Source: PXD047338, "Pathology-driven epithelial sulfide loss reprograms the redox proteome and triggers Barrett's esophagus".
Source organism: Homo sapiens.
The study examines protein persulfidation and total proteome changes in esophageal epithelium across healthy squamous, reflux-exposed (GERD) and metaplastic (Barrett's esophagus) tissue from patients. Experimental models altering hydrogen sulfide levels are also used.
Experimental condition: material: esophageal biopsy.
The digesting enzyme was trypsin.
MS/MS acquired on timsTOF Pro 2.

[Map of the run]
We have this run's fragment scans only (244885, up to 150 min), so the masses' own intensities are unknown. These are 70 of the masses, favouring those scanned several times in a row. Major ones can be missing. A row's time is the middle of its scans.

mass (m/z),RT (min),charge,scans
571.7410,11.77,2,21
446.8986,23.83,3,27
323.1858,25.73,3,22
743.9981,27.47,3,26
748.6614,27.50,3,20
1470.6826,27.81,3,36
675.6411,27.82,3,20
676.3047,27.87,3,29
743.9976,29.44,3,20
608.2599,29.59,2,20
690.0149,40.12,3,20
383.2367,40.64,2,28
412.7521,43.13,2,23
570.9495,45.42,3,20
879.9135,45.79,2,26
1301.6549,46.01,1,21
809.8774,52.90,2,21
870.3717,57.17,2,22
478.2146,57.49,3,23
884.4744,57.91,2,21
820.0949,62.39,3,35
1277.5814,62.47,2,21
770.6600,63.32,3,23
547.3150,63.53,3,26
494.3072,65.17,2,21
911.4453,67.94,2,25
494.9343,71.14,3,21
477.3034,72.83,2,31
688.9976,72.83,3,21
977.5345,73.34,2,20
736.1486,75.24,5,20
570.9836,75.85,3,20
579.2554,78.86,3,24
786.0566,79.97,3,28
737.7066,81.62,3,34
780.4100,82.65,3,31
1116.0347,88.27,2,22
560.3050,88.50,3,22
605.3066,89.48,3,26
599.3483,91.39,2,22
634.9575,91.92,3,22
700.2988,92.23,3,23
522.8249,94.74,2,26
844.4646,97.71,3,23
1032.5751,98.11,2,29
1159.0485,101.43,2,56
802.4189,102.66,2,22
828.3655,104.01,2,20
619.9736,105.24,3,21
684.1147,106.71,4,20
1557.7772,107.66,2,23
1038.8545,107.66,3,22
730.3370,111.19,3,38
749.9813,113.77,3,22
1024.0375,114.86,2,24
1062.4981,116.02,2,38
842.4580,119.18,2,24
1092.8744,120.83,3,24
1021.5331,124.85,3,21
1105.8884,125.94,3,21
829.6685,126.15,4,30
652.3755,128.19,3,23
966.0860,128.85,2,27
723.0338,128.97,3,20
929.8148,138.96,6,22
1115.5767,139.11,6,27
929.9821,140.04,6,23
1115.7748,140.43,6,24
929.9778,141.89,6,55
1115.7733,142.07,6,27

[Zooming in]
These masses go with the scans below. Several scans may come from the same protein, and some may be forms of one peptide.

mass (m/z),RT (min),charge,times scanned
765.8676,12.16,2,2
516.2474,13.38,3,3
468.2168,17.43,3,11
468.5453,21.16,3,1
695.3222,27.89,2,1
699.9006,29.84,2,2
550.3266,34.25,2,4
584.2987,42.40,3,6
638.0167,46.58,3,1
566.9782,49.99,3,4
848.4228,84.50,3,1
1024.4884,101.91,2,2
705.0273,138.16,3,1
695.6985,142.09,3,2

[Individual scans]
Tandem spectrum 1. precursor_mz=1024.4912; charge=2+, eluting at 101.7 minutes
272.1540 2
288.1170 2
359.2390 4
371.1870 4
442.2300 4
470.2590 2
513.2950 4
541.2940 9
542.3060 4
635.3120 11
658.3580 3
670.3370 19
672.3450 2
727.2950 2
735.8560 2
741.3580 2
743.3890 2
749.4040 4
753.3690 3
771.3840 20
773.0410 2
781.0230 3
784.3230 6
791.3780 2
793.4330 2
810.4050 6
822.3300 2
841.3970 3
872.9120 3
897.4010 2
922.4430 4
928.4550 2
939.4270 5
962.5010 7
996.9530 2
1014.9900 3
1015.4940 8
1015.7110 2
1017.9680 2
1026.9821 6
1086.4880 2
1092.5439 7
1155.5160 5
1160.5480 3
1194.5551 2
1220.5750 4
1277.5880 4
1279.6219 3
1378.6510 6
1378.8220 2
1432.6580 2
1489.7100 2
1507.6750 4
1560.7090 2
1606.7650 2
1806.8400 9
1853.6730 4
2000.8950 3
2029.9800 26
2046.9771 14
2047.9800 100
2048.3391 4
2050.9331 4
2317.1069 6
Possible peptides: {"AVAEAVETGEEDVIM[Oxidation]EALR": "firm"}
Source protein: Chaperone Ric-8A (RIC8A, Q9NPQ8)
Peak identities:
272.1540 2 unknown
288.1170 2 int ETG
359.2390 4 y3
371.1870 4 b4
442.2300 4 b5
470.2590 2 unknown
513.2950 4 unknown
541.2940 9 b6
542.3060 4 unknown
635.3120 11 y5
658.3580 3 unknown
670.3370 19 b7
672.3450 2 unknown
727.2950 2 unknown
735.8560 2 unknown
741.3580 2 unknown
743.3890 2 a8
749.4040 4 unknown
753.3690 3 b8-18
771.3840 20 b8
773.0410 2 unknown
781.0230 3 unknown
784.3230 6 unknown
791.3780 2 unknown
793.4330 2 unknown
810.4050 6 b9-18
822.3300 2 unknown
841.3970 3 unknown
872.9120 3 unknown
897.4010 2 unknown
922.4430 4 unknown
928.4550 2 unknown
939.4270 5 y17^2
962.5010 7 y8
996.9530 2 unknown
1014.9900 3 unknown
1015.4940 8 prec-18^2
1015.7110 2 unknown
1017.9680 2 unknown
1026.9821 6 unknown
1086.4880 2 b11
1092.5439 7 unknown
1155.5160 5 unknown
1160.5480 3 unknown
1194.5551 2 unknown
1220.5750 4 y10
1277.5880 4 y11
1279.6219 3 unknown
1378.6510 6 y12
1378.8220 2 unknown
1432.6580 2 unknown
1489.7100 2 y13-18
1507.6750 4 y13
1560.7090 2 b15
1606.7650 2 y14
1806.8400 9 y16
1853.6730 4 unknown
2000.8950 3 unknown
2029.9800 26 unknown
2046.9771 14 unknown
2047.9800 100 prec
2048.3391 4 unknown
2050.9331 4 unknown
2317.1069 6 unknown

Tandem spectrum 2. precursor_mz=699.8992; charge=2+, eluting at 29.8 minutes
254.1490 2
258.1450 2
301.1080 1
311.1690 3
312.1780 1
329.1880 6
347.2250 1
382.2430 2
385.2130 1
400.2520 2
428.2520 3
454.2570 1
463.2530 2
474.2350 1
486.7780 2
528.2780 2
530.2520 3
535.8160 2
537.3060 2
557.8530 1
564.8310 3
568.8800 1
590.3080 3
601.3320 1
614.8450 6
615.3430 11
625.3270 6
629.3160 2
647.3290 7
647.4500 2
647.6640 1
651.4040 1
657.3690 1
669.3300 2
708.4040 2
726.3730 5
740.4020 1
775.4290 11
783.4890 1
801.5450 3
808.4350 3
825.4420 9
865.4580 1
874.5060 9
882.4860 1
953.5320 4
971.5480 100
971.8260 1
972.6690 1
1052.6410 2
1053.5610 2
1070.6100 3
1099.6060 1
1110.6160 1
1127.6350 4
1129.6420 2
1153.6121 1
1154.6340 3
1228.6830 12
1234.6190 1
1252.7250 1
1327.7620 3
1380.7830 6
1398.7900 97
Possible peptides: {"AVTGVPVKGQDTVK": "firm"}
Source protein: Elafin (PI3, P19957)
Peak identities:
254.1490 2 b3-18
258.1450 2 int VTG
301.1080 1 unknown
311.1690 3 b4-18
312.1780 1 unknown
329.1880 6 b4
347.2250 1 y3
382.2430 2 int PVKG
385.2130 1 unknown
400.2520 2 a5
428.2520 3 b5
454.2570 1 unknown
463.2530 2 unknown
474.2350 1 unknown
486.7780 2 unknown
528.2780 2 unknown
530.2520 3 unknown
535.8160 2 y10^2
537.3060 2 unknown
557.8530 1 unknown
564.8310 3 unknown
568.8800 1 unknown
590.3080 3 y5
601.3320 1 unknown
614.8450 6 y12^2
615.3430 11 unknown
625.3270 6 int PVKGQD
629.3160 2 y6-18
647.3290 7 y6
647.4500 2 unknown
647.6640 1 unknown
651.4040 1 unknown
657.3690 1 unknown
669.3300 2 unknown
708.4040 2 unknown
726.3730 5 unknown
740.4020 1 unknown
775.4290 11 y7
783.4890 1 unknown
801.5450 3 unknown
808.4350 3 unknown
825.4420 9 unknown
865.4580 1 unknown
874.5060 9 y8
882.4860 1 unknown
953.5320 4 y9-18
971.5480 100 y9
971.8260 1 unknown
972.6690 1 unknown
1052.6410 2 unknown
1053.5610 2 unknown
1070.6100 3 y10
1099.6060 1 unknown
1110.6160 1 y11-17
1127.6350 4 y11
1129.6420 2 unknown
1153.6121 1 b12
1154.6340 3 unknown
1228.6830 12 y12
1234.6190 1 unknown
1252.7250 1 unknown
1327.7620 3 y13
1380.7830 6 unknown
1398.7900 97 prec

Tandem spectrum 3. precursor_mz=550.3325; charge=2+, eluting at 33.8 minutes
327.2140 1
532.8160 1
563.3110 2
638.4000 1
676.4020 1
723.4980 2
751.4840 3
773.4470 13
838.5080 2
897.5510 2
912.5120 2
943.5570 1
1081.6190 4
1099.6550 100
Possible peptides: {"AVRPLTLSSR": "firm"}
Source protein: Kallikrein-11 (KLK11, Q9UBX7)
Peak identities:
327.2140 1 b3
532.8160 1 unknown
563.3110 2 y5
638.4000 1 b6
676.4020 1 y6
723.4980 2 unknown
751.4840 3 b7
773.4470 13 y7
838.5080 2 b8
897.5510 2 unknown
912.5120 2 y8-17
943.5570 1 unknown
1081.6190 4 unknown
1099.6550 100 prec

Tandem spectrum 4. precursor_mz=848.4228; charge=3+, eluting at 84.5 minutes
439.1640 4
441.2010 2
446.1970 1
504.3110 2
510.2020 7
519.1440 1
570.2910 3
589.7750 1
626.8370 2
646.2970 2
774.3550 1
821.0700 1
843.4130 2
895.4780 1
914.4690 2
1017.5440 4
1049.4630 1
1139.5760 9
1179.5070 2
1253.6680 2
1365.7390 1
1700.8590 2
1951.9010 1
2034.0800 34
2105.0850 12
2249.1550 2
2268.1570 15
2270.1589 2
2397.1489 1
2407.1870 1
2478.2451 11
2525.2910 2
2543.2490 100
Possible peptides: {"M[Oxidation]QYAPNTQVEILPQGHESPIFK": "good"}
Source protein: Macrophage-capping protein (CAPG, P40121)
Peak identities:
439.1640 4 b3
441.2010 2 unknown
446.1970 1 unknown
504.3110 2 y4
510.2020 7 b4
519.1440 1 unknown
570.2910 3 y10^2
589.7750 1 unknown
626.8370 2 y11^2
646.2970 2 unknown
774.3550 1 unknown
821.0700 1 unknown
843.4130 2 unknown
895.4780 1 unknown
914.4690 2 y8
1017.5440 4 y18^2
1049.4630 1 b9
1139.5760 9 y10
1179.5070 2 unknown
1253.6680 2 unknown
1365.7390 1 y12
1700.8590 2 unknown
1951.9010 1 unknown
2034.0800 34 y18
2105.0850 12 y19
2249.1550 2 unknown
2268.1570 15 y20
2270.1589 2 unknown
2397.1489 1 b21
2407.1870 1 unknown
2478.2451 11 unknown
2525.2910 2 unknown
2543.2490 100 prec

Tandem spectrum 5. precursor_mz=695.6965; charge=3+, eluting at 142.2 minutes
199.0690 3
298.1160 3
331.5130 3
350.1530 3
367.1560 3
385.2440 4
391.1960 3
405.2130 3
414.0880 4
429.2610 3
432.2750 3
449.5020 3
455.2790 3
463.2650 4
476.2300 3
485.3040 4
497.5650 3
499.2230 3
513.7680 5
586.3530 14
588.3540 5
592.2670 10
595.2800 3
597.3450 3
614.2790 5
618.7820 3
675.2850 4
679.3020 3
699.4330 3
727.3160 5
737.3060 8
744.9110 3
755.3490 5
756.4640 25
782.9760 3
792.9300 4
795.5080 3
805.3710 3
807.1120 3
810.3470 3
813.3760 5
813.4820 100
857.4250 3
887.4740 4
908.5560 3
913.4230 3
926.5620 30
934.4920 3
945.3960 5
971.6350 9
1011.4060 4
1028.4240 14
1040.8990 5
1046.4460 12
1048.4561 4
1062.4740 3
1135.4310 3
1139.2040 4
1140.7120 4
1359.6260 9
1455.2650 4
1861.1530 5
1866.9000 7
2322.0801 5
Possible peptides: {"ISFDEYW[Trp->Kynurenin]TLIGGITGPIAK": "good"}
Source protein: Protein S100-A16 (S100A16, Q96FQ6)
Peak identities:
199.0690 3 unknown
298.1160 3 unknown
331.5130 3 unknown
350.1530 3 unknown
367.1560 3 unknown
385.2440 4 int TLIG
391.1960 3 unknown
405.2130 3 int W[Trp->Kynurenin]TL
414.0880 4 unknown
429.2610 3 unknown
432.2750 3 unknown
449.5020 3 unknown
455.2790 3 y10-17^2
463.2650 4 unknown
476.2300 3 unknown
485.3040 4 y5
497.5650 3 unknown
499.2230 3 unknown
513.7680 5 unknown
586.3530 14 y6
588.3540 5 unknown
592.2670 10 b5
595.2800 3 unknown
597.3450 3 unknown
614.2790 5 unknown
618.7820 3 unknown
675.2850 4 unknown
679.3020 3 unknown
699.4330 3 y7
727.3160 5 unknown
737.3060 8 b6-18
744.9110 3 unknown
755.3490 5 unknown
756.4640 25 y8
782.9760 3 unknown
792.9300 4 unknown
795.5080 3 unknown
805.3710 3 unknown
807.1120 3 unknown
810.3470 3 unknown
813.3760 5 unknown
813.4820 100 y9
857.4250 3 unknown
887.4740 4 unknown
908.5560 3 y10-18
913.4230 3 unknown
926.5620 30 y10
934.4920 3 y17-17^2
945.3960 5 b7
971.6350 9 unknown
1011.4060 4 unknown
1028.4240 14 b8-18
1040.8990 5 unknown
1046.4460 12 b8
1048.4561 4 unknown
1062.4740 3 unknown
1135.4310 3 unknown
1139.2040 4 unknown
1140.7120 4 y12
1359.6260 9 unknown
1455.2650 4 unknown
1861.1530 5 unknown
1866.9000 7 unknown
2322.0801 5 unknown

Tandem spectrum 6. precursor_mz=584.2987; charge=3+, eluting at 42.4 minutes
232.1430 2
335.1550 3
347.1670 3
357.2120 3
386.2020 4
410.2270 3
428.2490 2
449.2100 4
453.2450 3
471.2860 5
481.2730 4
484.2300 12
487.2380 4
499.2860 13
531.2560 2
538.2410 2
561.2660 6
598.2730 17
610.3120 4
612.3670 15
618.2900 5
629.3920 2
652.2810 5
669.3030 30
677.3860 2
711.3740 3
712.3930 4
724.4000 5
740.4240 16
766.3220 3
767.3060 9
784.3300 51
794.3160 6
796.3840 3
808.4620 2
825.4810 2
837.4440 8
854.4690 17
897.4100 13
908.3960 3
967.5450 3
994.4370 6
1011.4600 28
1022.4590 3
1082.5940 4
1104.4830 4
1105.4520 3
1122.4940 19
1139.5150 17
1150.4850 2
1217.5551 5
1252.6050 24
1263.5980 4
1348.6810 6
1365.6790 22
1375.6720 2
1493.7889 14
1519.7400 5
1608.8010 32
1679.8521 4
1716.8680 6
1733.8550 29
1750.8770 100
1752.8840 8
Possible peptides: {"AADKLIQNLDANHDGR": "firm"}
Source protein: Protein S100-A16 (S100A16, Q96FQ6)
Peak identities:
232.1430 2 y2
335.1550 3 y6^2
347.1670 3 y3
357.2120 3 int DKL
386.2020 4 b4
410.2270 3 unknown
428.2490 2 int ADKL
449.2100 4 y8^2
453.2450 3 unknown
471.2860 5 unknown
481.2730 4 b5-18
484.2300 12 y4
487.2380 4 unknown
499.2860 13 b5
531.2560 2 unknown
538.2410 2 unknown
561.2660 6 y10-18^2
598.2730 17 y5
610.3120 4 unknown
612.3670 15 b6
618.2900 5 y11-17^2
629.3920 2 unknown
652.2810 5 y6-17
669.3030 30 y6
677.3860 2 unknown
711.3740 3 unknown
712.3930 4 unknown
724.4000 5 unknown
740.4240 16 b7
766.3220 3 y7-18
767.3060 9 y7-17
784.3300 51 y7
794.3160 6 unknown
796.3840 3 y14-17^2
808.4620 2 unknown
825.4810 2 unknown
837.4440 8 b8-17
854.4690 17 b8
897.4100 13 y8
908.3960 3 unknown
967.5450 3 b9
994.4370 6 y9-17
1011.4600 28 y9
1022.4590 3 unknown
1082.5940 4 b10
1104.4830 4 unknown
1105.4520 3 unknown
1122.4940 19 y10-17
1139.5150 17 y10
1150.4850 2 unknown
1217.5551 5 unknown
1252.6050 24 y11
1263.5980 4 unknown
1348.6810 6 y12-17
1365.6790 22 y12
1375.6720 2 unknown
1493.7889 14 y13
1519.7400 5 b14
1608.8010 32 y14
1679.8521 4 y15
1716.8680 6 unknown
1733.8550 29 unknown
1750.8770 100 prec
1752.8840 8 unknown

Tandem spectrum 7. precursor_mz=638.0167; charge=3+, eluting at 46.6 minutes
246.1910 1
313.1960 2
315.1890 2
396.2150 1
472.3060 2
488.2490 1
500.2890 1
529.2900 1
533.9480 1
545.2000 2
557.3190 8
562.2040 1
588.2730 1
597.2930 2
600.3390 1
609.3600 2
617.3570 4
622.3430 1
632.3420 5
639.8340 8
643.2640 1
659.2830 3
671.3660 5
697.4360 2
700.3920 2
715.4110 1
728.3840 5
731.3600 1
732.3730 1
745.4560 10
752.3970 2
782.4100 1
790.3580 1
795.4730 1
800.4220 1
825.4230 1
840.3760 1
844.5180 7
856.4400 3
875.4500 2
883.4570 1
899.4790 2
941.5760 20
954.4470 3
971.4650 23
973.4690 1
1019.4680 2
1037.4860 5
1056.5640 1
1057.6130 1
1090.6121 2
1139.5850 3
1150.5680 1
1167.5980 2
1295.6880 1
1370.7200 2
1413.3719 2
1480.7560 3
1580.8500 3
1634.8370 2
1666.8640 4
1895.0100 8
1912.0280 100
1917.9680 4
Possible peptides: {"GRVPFNGQDPVKGQVSVK": "firm"}
Source protein: Elafin (PI3, P19957)
Peak identities:
246.1910 1 unknown
313.1960 2 b3
315.1890 2 unknown
396.2150 1 unknown
472.3060 2 unknown
488.2490 1 unknown
500.2890 1 unknown
529.2900 1 unknown
533.9480 1 unknown
545.2000 2 unknown
557.3190 8 b5
562.2040 1 unknown
588.2730 1 unknown
597.2930 2 unknown
600.3390 1 y6-17
609.3600 2 unknown
617.3570 4 y6
622.3430 1 unknown
632.3420 5 prec-17^3
639.8340 8 b12-17^2
643.2640 1 unknown
659.2830 3 unknown
671.3660 5 b6
697.4360 2 unknown
700.3920 2 a7
715.4110 1 unknown
728.3840 5 b7
731.3600 1 unknown
732.3730 1 b14-17^2
745.4560 10 y7
752.3970 2 unknown
782.4100 1 unknown
790.3580 1 unknown
795.4730 1 unknown
800.4220 1 y15^2
825.4230 1 b16-17^2
840.3760 1 unknown
844.5180 7 y8
856.4400 3 b8
875.4500 2 unknown
883.4570 1 b17^2
899.4790 2 unknown
941.5760 20 y9
954.4470 3 b9-17
971.4650 23 b9
973.4690 1 unknown
1019.4680 2 unknown
1037.4860 5 unknown
1056.5640 1 unknown
1057.6130 1 unknown
1090.6121 2 unknown
1139.5850 3 unknown
1150.5680 1 b11-17
1167.5980 2 b11
1295.6880 1 b12
1370.7200 2 unknown
1413.3719 2 unknown
1480.7560 3 b14
1580.8500 3 unknown
1634.8370 2 unknown
1666.8640 4 b16
1895.0100 8 unknown
1912.0280 100 prec
1917.9680 4 unknown

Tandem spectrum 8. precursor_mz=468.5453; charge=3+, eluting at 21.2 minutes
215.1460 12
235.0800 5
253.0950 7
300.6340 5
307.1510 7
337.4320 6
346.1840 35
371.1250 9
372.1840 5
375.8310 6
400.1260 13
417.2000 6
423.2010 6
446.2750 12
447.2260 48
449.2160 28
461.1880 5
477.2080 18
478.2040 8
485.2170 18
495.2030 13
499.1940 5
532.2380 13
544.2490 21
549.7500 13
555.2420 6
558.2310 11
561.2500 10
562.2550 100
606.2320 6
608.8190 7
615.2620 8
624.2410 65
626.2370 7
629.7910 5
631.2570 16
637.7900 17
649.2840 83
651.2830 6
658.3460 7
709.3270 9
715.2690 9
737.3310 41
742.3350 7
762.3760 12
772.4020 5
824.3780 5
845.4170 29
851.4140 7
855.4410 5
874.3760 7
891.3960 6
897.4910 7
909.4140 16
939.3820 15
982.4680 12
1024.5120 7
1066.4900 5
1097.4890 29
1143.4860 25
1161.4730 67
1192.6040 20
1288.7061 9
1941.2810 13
Possible peptides: {"ELN[Deamidated]HM[Oxidation]LSDTGNR": "good"}
Source protein: Protein S100-A16 (S100A16, Q96FQ6)
Peak identities:
215.1460 12 unknown
235.0800 5 unknown
253.0950 7 unknown
300.6340 5 unknown
307.1510 7 unknown
337.4320 6 unknown
346.1840 35 y3
371.1250 9 unknown
372.1840 5 unknown
375.8310 6 unknown
400.1260 13 int N[Deamidated]HM[Oxidation]
417.2000 6 unknown
423.2010 6 unknown
446.2750 12 unknown
447.2260 48 y4
449.2160 28 unknown
461.1880 5 unknown
477.2080 18 b4-18
478.2040 8 unknown
485.2170 18 int HM[Oxidation]LS
495.2030 13 unknown
499.1940 5 unknown
532.2380 13 unknown
544.2490 21 y5-18
549.7500 13 unknown
555.2420 6 unknown
558.2310 11 b10^2
561.2500 10 unknown
562.2550 100 y5
606.2320 6 unknown
608.8190 7 unknown
615.2620 8 b11^2
624.2410 65 b5-18
626.2370 7 unknown
629.7910 5 unknown
631.2570 16 unknown
637.7900 17 y11^2
649.2840 83 y6
651.2830 6 unknown
658.3460 7 unknown
709.3270 9 unknown
715.2690 9 unknown
737.3310 41 b6-18
742.3350 7 unknown
762.3760 12 y7
772.4020 5 unknown
824.3780 5 unknown
845.4170 29 unknown
851.4140 7 unknown
855.4410 5 unknown
874.3760 7 unknown
891.3960 6 y8-18
897.4910 7 unknown
909.4140 16 y8
939.3820 15 b8-18
982.4680 12 y9-64
1024.5120 7 unknown
1066.4900 5 unknown
1097.4890 29 y10-64
1143.4860 25 y10-18
1161.4730 67 y10
1192.6040 20 unknown
1288.7061 9 unknown
1941.2810 13 unknown

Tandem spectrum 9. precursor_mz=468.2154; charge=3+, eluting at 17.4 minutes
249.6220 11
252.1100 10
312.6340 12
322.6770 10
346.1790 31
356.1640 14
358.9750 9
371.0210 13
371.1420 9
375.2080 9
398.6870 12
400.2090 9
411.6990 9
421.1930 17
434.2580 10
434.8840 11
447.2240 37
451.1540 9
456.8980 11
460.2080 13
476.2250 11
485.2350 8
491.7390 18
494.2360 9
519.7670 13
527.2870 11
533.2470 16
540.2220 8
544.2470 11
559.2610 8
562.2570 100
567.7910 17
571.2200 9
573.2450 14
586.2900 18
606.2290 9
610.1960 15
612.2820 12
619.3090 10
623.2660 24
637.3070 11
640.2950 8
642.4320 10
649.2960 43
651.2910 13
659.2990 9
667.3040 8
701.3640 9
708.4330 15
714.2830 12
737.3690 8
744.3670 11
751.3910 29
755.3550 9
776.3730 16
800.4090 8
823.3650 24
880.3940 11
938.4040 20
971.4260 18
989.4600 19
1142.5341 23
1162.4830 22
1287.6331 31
Compared with scan 8, the neutral mass is about 0.99 Da lighter. Shared peaks include that scan's y3, y4, y5 and y6. Shifted by that mass, divided by the ion's charge: that scan's y11^2 to 637.3070.
Possible peptides: {"ELNHM[Oxidation]LSDTGNR": "firm"}
Source protein: Protein S100-A16 (S100A16, Q96FQ6)
Peak identities:
249.6220 11 unknown
252.1100 10 unknown
312.6340 12 unknown
322.6770 10 unknown
346.1790 31 y3
356.1640 14 unknown
358.9750 9 unknown
371.0210 13 unknown
371.1420 9 unknown
375.2080 9 unknown
398.6870 12 unknown
400.2090 9 unknown
411.6990 9 unknown
421.1930 17 b7^2
434.2580 10 unknown
434.8840 11 unknown
447.2240 37 y4
451.1540 9 unknown
456.8980 11 unknown
460.2080 13 unknown
476.2250 11 b4-18
485.2350 8 unknown
491.7390 18 unknown
494.2360 9 b4
519.7670 13 unknown
527.2870 11 unknown
533.2470 16 unknown
540.2220 8 unknown
544.2470 11 y5-18
559.2610 8 unknown
562.2570 100 y5
567.7910 17 unknown
571.2200 9 unknown
573.2450 14 unknown
586.2900 18 unknown
606.2290 9 unknown
610.1960 15 unknown
612.2820 12 unknown
619.3090 10 unknown
623.2660 24 b5-18
637.3070 11 y11^2
640.2950 8 unknown
642.4320 10 unknown
649.2960 43 y6
651.2910 13 unknown
659.2990 9 unknown
667.3040 8 unknown
701.3640 9 unknown
708.4330 15 unknown
714.2830 12 unknown
737.3690 8 unknown
744.3670 11 y7-18
751.3910 29 unknown
755.3550 9 unknown
776.3730 16 unknown
800.4090 8 unknown
823.3650 24 b7-18
880.3940 11 unknown
938.4040 20 b8-18
971.4260 18 unknown
989.4600 19 unknown
1142.5341 23 unknown
1162.4830 22 unknown
1287.6331 31 unknown

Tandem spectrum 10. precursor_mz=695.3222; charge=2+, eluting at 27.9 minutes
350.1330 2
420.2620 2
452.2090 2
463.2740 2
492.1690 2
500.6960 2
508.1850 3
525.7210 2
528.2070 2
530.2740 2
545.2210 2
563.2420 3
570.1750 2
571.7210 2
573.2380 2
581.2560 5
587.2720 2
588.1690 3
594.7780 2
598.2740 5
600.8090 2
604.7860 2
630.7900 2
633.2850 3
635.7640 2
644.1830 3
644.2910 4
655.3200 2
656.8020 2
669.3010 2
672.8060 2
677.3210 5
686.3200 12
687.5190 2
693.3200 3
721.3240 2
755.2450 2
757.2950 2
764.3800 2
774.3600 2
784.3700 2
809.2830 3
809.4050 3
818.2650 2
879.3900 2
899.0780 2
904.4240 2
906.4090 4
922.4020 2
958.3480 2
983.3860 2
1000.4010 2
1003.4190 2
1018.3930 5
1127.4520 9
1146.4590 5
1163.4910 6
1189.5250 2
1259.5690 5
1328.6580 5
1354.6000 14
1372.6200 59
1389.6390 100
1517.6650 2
Possible peptides: {"LIQNLDANHDGR and an aluminium ion in place of three protons (+23.958 Da), position not fixed by the fragments": "tentative"}
Source protein: Protein S100-A16 (S100A16, Q96FQ6), if the peptide is right
Peak identities:
350.1330 2 unknown
420.2620 2 unknown
452.2090 2 unknown
463.2740 2 unknown
492.1690 2 unknown
500.6960 2 unknown
508.1850 3 unknown
525.7210 2 unknown
528.2070 2 unknown
530.2740 2 unknown
545.2210 2 unknown
563.2420 3 unknown
570.1750 2 unknown
571.7210 2 unknown
573.2380 2 y10-18^2
581.2560 5 unknown
587.2720 2 unknown
588.1690 3 unknown
594.7780 2 unknown
598.2740 5 y5
600.8090 2 unknown
604.7860 2 unknown
630.7900 2 unknown
633.2850 3 unknown
635.7640 2 unknown
644.1830 3 unknown
644.2910 4 unknown
655.3200 2 unknown
656.8020 2 unknown
669.3010 2 y6
672.8060 2 unknown
677.3210 5 unknown
686.3200 12 prec-18^2
687.5190 2 unknown
693.3200 3 unknown
721.3240 2 unknown
755.2450 2 unknown
757.2950 2 unknown
764.3800 2 unknown
774.3600 2 b7-18
784.3700 2 unknown
809.2830 3 unknown
809.4050 3 unknown
818.2650 2 unknown
879.3900 2 unknown
899.0780 2 unknown
904.4240 2 unknown
906.4090 4 b8
922.4020 2 unknown
958.3480 2 unknown
983.3860 2 unknown
1000.4010 2 unknown
1003.4190 2 unknown
1018.3930 5 y9-17
1127.4520 9 unknown
1146.4590 5 y10-17
1163.4910 6 y10
1189.5250 2 unknown
1259.5690 5 unknown
1328.6580 5 unknown
1354.6000 14 unknown
1372.6200 59 unknown
1389.6390 100 prec
1517.6650 2 unknown

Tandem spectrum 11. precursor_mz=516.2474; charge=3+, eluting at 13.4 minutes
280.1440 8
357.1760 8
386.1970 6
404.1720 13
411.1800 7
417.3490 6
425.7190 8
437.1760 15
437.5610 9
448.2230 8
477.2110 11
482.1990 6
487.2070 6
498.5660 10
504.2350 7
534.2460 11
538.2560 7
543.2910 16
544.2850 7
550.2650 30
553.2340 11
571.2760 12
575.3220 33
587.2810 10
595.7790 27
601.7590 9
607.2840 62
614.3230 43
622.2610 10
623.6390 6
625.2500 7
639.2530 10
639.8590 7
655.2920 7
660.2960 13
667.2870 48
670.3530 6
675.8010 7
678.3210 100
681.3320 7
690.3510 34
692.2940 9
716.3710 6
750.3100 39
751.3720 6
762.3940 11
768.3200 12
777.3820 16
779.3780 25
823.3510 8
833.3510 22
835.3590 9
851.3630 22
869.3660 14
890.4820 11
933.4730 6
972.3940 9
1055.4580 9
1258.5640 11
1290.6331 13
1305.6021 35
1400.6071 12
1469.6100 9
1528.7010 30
Possible peptides: {"ELNHM[Dioxidation]LSDTGNRK": "good"}
Source protein: Protein S100-A16 (S100A16, Q96FQ6)
Peak identities:
280.1440 8 unknown
357.1760 8 b3
386.1970 6 unknown
404.1720 13 unknown
411.1800 7 unknown
417.3490 6 unknown
425.7190 8 unknown
437.1760 15 unknown
437.5610 9 unknown
448.2230 8 unknown
477.2110 11 b4-17
482.1990 6 unknown
487.2070 6 unknown
498.5660 10 unknown
504.2350 7 unknown
534.2460 11 unknown
538.2560 7 unknown
543.2910 16 unknown
544.2850 7 unknown
550.2650 30 unknown
553.2340 11 unknown
571.2760 12 unknown
575.3220 33 y5
587.2810 10 unknown
595.7790 27 y10^2
601.7590 9 unknown
607.2840 62 unknown
614.3230 43 unknown
622.2610 10 unknown
623.6390 6 unknown
625.2500 7 unknown
639.2530 10 b5-18
639.8590 7 unknown
655.2920 7 unknown
660.2960 13 unknown
667.2870 48 unknown
670.3530 6 unknown
675.8010 7 unknown
678.3210 100 unknown
681.3320 7 unknown
690.3510 34 y6
692.2940 9 b12-17^2
716.3710 6 unknown
750.3100 39 unknown
751.3720 6 unknown
762.3940 11 unknown
768.3200 12 unknown
777.3820 16 y7
779.3780 25 unknown
823.3510 8 unknown
833.3510 22 unknown
835.3590 9 unknown
851.3630 22 unknown
869.3660 14 unknown
890.4820 11 unknown
933.4730 6 unknown
972.3940 9 b8
1055.4580 9 unknown
1258.5640 11 unknown
1290.6331 13 unknown
1305.6021 35 unknown
1400.6071 12 b12
1469.6100 9 unknown
1528.7010 30 unknown

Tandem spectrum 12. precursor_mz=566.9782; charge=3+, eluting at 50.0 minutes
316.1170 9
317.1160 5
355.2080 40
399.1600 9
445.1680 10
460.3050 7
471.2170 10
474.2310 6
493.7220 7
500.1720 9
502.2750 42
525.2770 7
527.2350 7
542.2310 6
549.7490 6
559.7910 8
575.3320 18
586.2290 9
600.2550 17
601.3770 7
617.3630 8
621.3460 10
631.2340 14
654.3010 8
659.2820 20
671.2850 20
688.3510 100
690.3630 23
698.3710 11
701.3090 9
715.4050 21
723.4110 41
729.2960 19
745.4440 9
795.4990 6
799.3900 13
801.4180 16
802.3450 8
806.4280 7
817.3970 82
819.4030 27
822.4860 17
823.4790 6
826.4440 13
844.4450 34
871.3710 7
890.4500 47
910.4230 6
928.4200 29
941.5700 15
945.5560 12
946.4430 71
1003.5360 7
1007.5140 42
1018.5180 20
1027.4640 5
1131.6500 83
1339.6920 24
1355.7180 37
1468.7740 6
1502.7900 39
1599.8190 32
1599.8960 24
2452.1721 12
Against scan 7, this peptide measures about 213.12 Da lighter. Shared peaks include that scan's y6, y7 and y9.
Possible peptides: {"VPFNGQDPVKGQVSVK": "good"}
Source protein: Elafin (PI3, P19957)
Peak identities:
316.1170 9 unknown
317.1160 5 unknown
355.2080 40 unknown
399.1600 9 unknown
445.1680 10 unknown
460.3050 7 unknown
471.2170 10 unknown
474.2310 6 unknown
493.7220 7 unknown
500.1720 9 unknown
502.2750 42 unknown
525.2770 7 unknown
527.2350 7 unknown
542.2310 6 unknown
549.7490 6 unknown
559.7910 8 unknown
575.3320 18 unknown
586.2290 9 unknown
600.2550 17 unknown
601.3770 7 unknown
617.3630 8 y6
621.3460 10 y12^2
631.2340 14 unknown
654.3010 8 unknown
659.2820 20 unknown
671.2850 20 unknown
688.3510 100 unknown
690.3630 23 unknown
698.3710 11 unknown
701.3090 9 unknown
715.4050 21 unknown
723.4110 41 unknown
729.2960 19 unknown
745.4440 9 y7
795.4990 6 unknown
799.3900 13 unknown
801.4180 16 unknown
802.3450 8 unknown
806.4280 7 unknown
817.3970 82 unknown
819.4030 27 unknown
822.4860 17 unknown
823.4790 6 unknown
826.4440 13 unknown
844.4450 34 unknown
871.3710 7 unknown
890.4500 47 unknown
910.4230 6 unknown
928.4200 29 unknown
941.5700 15 y9
945.5560 12 unknown
946.4430 71 unknown
1003.5360 7 unknown
1007.5140 42 unknown
1018.5180 20 unknown
1027.4640 5 unknown
1131.6500 83 unknown
1339.6920 24 unknown
1355.7180 37 y13
1468.7740 6 unknown
1502.7900 39 y14
1599.8190 32 y15
1599.8960 24 unknown
2452.1721 12 unknown

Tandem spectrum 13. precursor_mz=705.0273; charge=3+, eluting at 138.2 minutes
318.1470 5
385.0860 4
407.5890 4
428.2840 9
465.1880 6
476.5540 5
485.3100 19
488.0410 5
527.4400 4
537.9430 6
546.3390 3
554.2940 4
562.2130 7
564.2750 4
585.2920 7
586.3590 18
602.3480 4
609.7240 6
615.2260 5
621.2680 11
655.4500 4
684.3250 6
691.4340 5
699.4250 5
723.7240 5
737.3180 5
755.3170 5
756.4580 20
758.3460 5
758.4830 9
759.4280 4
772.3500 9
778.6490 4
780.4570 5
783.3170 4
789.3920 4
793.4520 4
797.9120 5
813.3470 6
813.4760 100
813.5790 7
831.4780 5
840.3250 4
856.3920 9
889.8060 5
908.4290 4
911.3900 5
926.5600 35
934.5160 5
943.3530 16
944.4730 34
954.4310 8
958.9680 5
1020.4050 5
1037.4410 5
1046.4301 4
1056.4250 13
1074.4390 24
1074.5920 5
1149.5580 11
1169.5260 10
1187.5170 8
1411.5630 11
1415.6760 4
Possible peptides: {"ISFDEYW[Dioxidation]TLIGGITGPIAK": "tentative"}
Source protein: Protein S100-A16 (S100A16, Q96FQ6), if the peptide is right
Peak identities:
318.1470 5 unknown
385.0860 4 unknown
407.5890 4 unknown
428.2840 9 y4
465.1880 6 unknown
476.5540 5 unknown
485.3100 19 y5
488.0410 5 unknown
527.4400 4 unknown
537.9430 6 unknown
546.3390 3 unknown
554.2940 4 unknown
562.2130 7 unknown
564.2750 4 unknown
585.2920 7 unknown
586.3590 18 y6
602.3480 4 unknown
609.7240 6 unknown
615.2260 5 unknown
621.2680 11 unknown
655.4500 4 unknown
684.3250 6 unknown
691.4340 5 unknown
699.4250 5 unknown
723.7240 5 unknown
737.3180 5 b6-18
755.3170 5 b6
756.4580 20 y8
758.3460 5 unknown
758.4830 9 unknown
759.4280 4 unknown
772.3500 9 unknown
778.6490 4 unknown
780.4570 5 unknown
783.3170 4 unknown
789.3920 4 unknown
793.4520 4 unknown
797.9120 5 unknown
813.3470 6 unknown
813.4760 100 y9
813.5790 7 unknown
831.4780 5 unknown
840.3250 4 unknown
856.3920 9 unknown
889.8060 5 unknown
908.4290 4 unknown
911.3900 5 unknown
926.5600 35 y10
934.5160 5 unknown
943.3530 16 unknown
944.4730 34 unknown
954.4310 8 unknown
958.9680 5 unknown
1020.4050 5 unknown
1037.4410 5 unknown
1046.4301 4 unknown
1056.4250 13 b8-18
1074.4390 24 b8
1074.5920 5 unknown
1149.5580 11 unknown
1169.5260 10 unknown
1187.5170 8 b9
1411.5630 11 unknown
1415.6760 4 unknown

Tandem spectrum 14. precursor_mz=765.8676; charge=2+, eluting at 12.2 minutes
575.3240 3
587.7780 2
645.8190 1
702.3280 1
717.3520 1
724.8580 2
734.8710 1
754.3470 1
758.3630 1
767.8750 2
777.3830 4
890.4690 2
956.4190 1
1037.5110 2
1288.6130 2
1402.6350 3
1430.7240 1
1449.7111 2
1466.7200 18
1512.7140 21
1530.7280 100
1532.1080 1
Against scan 11, this peptide measures about 16.00 Da lighter. Recurring here: scan 11's y5 and y7. Shifted by that mass, divided by the ion's charge: that scan's y10^2 to 587.7780.
Possible peptides: {"ELNHM[Oxidation]LSDTGNRK": "good"}
Source protein: Protein S100-A16 (S100A16, Q96FQ6)
Peak identities:
575.3240 3 y5
587.7780 2 y10^2
645.8190 1 unknown
702.3280 1 unknown
717.3520 1 unknown
724.8580 2 unknown
734.8710 1 unknown
754.3470 1 b6
758.3630 1 unknown
767.8750 2 unknown
777.3830 4 y7
890.4690 2 y8
956.4190 1 b8
1037.5110 2 y9
1288.6130 2 y11
1402.6350 3 unknown
1430.7240 1 unknown
1449.7111 2 unknown
1466.7200 18 unknown
1512.7140 21 unknown
1530.7280 100 prec
1532.1080 1 unknown

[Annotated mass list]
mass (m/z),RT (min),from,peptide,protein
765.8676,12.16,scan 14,ELNHM[Oxidation]LSDTGNRK,S100A16
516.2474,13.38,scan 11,ELNHM[Dioxidation]LSDTGNRK,S100A16
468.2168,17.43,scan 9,ELNHM[Oxidation]LSDTGNR,S100A16
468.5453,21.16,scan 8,ELN[Deamidated]HM[Oxidation]LSDTGNR,S100A16
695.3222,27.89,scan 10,"LIQNLDANHDGR and an aluminium ion in place of three protons (+23.958 Da), position not fixed by the fragments (only a guess)","S100A16, if the peptide is right"
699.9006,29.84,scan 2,AVTGVPVKGQDTVK,PI3
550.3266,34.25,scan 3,AVRPLTLSSR,KLK11
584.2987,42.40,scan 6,AADKLIQNLDANHDGR,S100A16
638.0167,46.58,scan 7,GRVPFNGQDPVKGQVSVK,PI3
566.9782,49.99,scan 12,VPFNGQDPVKGQVSVK,PI3
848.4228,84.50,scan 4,M[Oxidation]QYAPNTQVEILPQGHESPIFK,CAPG
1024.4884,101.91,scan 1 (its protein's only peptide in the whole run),AVAEAVETGEEDVIM[Oxidation]EALR,RIC8A (rests on one peptide)
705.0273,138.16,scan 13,ISFDEYW[Dioxidation]TLIGGITGPIAK (only a guess),"S100A16, if the peptide is right"
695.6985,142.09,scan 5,ISFDEYW[Trp->Kynurenin]TLIGGITGPIAK,S100A16

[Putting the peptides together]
- Scans 2, 7 and 12: 3 peptides of Elafin (PI3, P19957). These scans cover residues 23-54 of its 117 residues.
- Scans 5, 6, 8, 9, 11 and 14: 4 peptides of Protein S100-A16 (S100A16, Q96FQ6). These scans cover residues 45-92 of its 103 residues. Scans 10 and 13 may belong here too.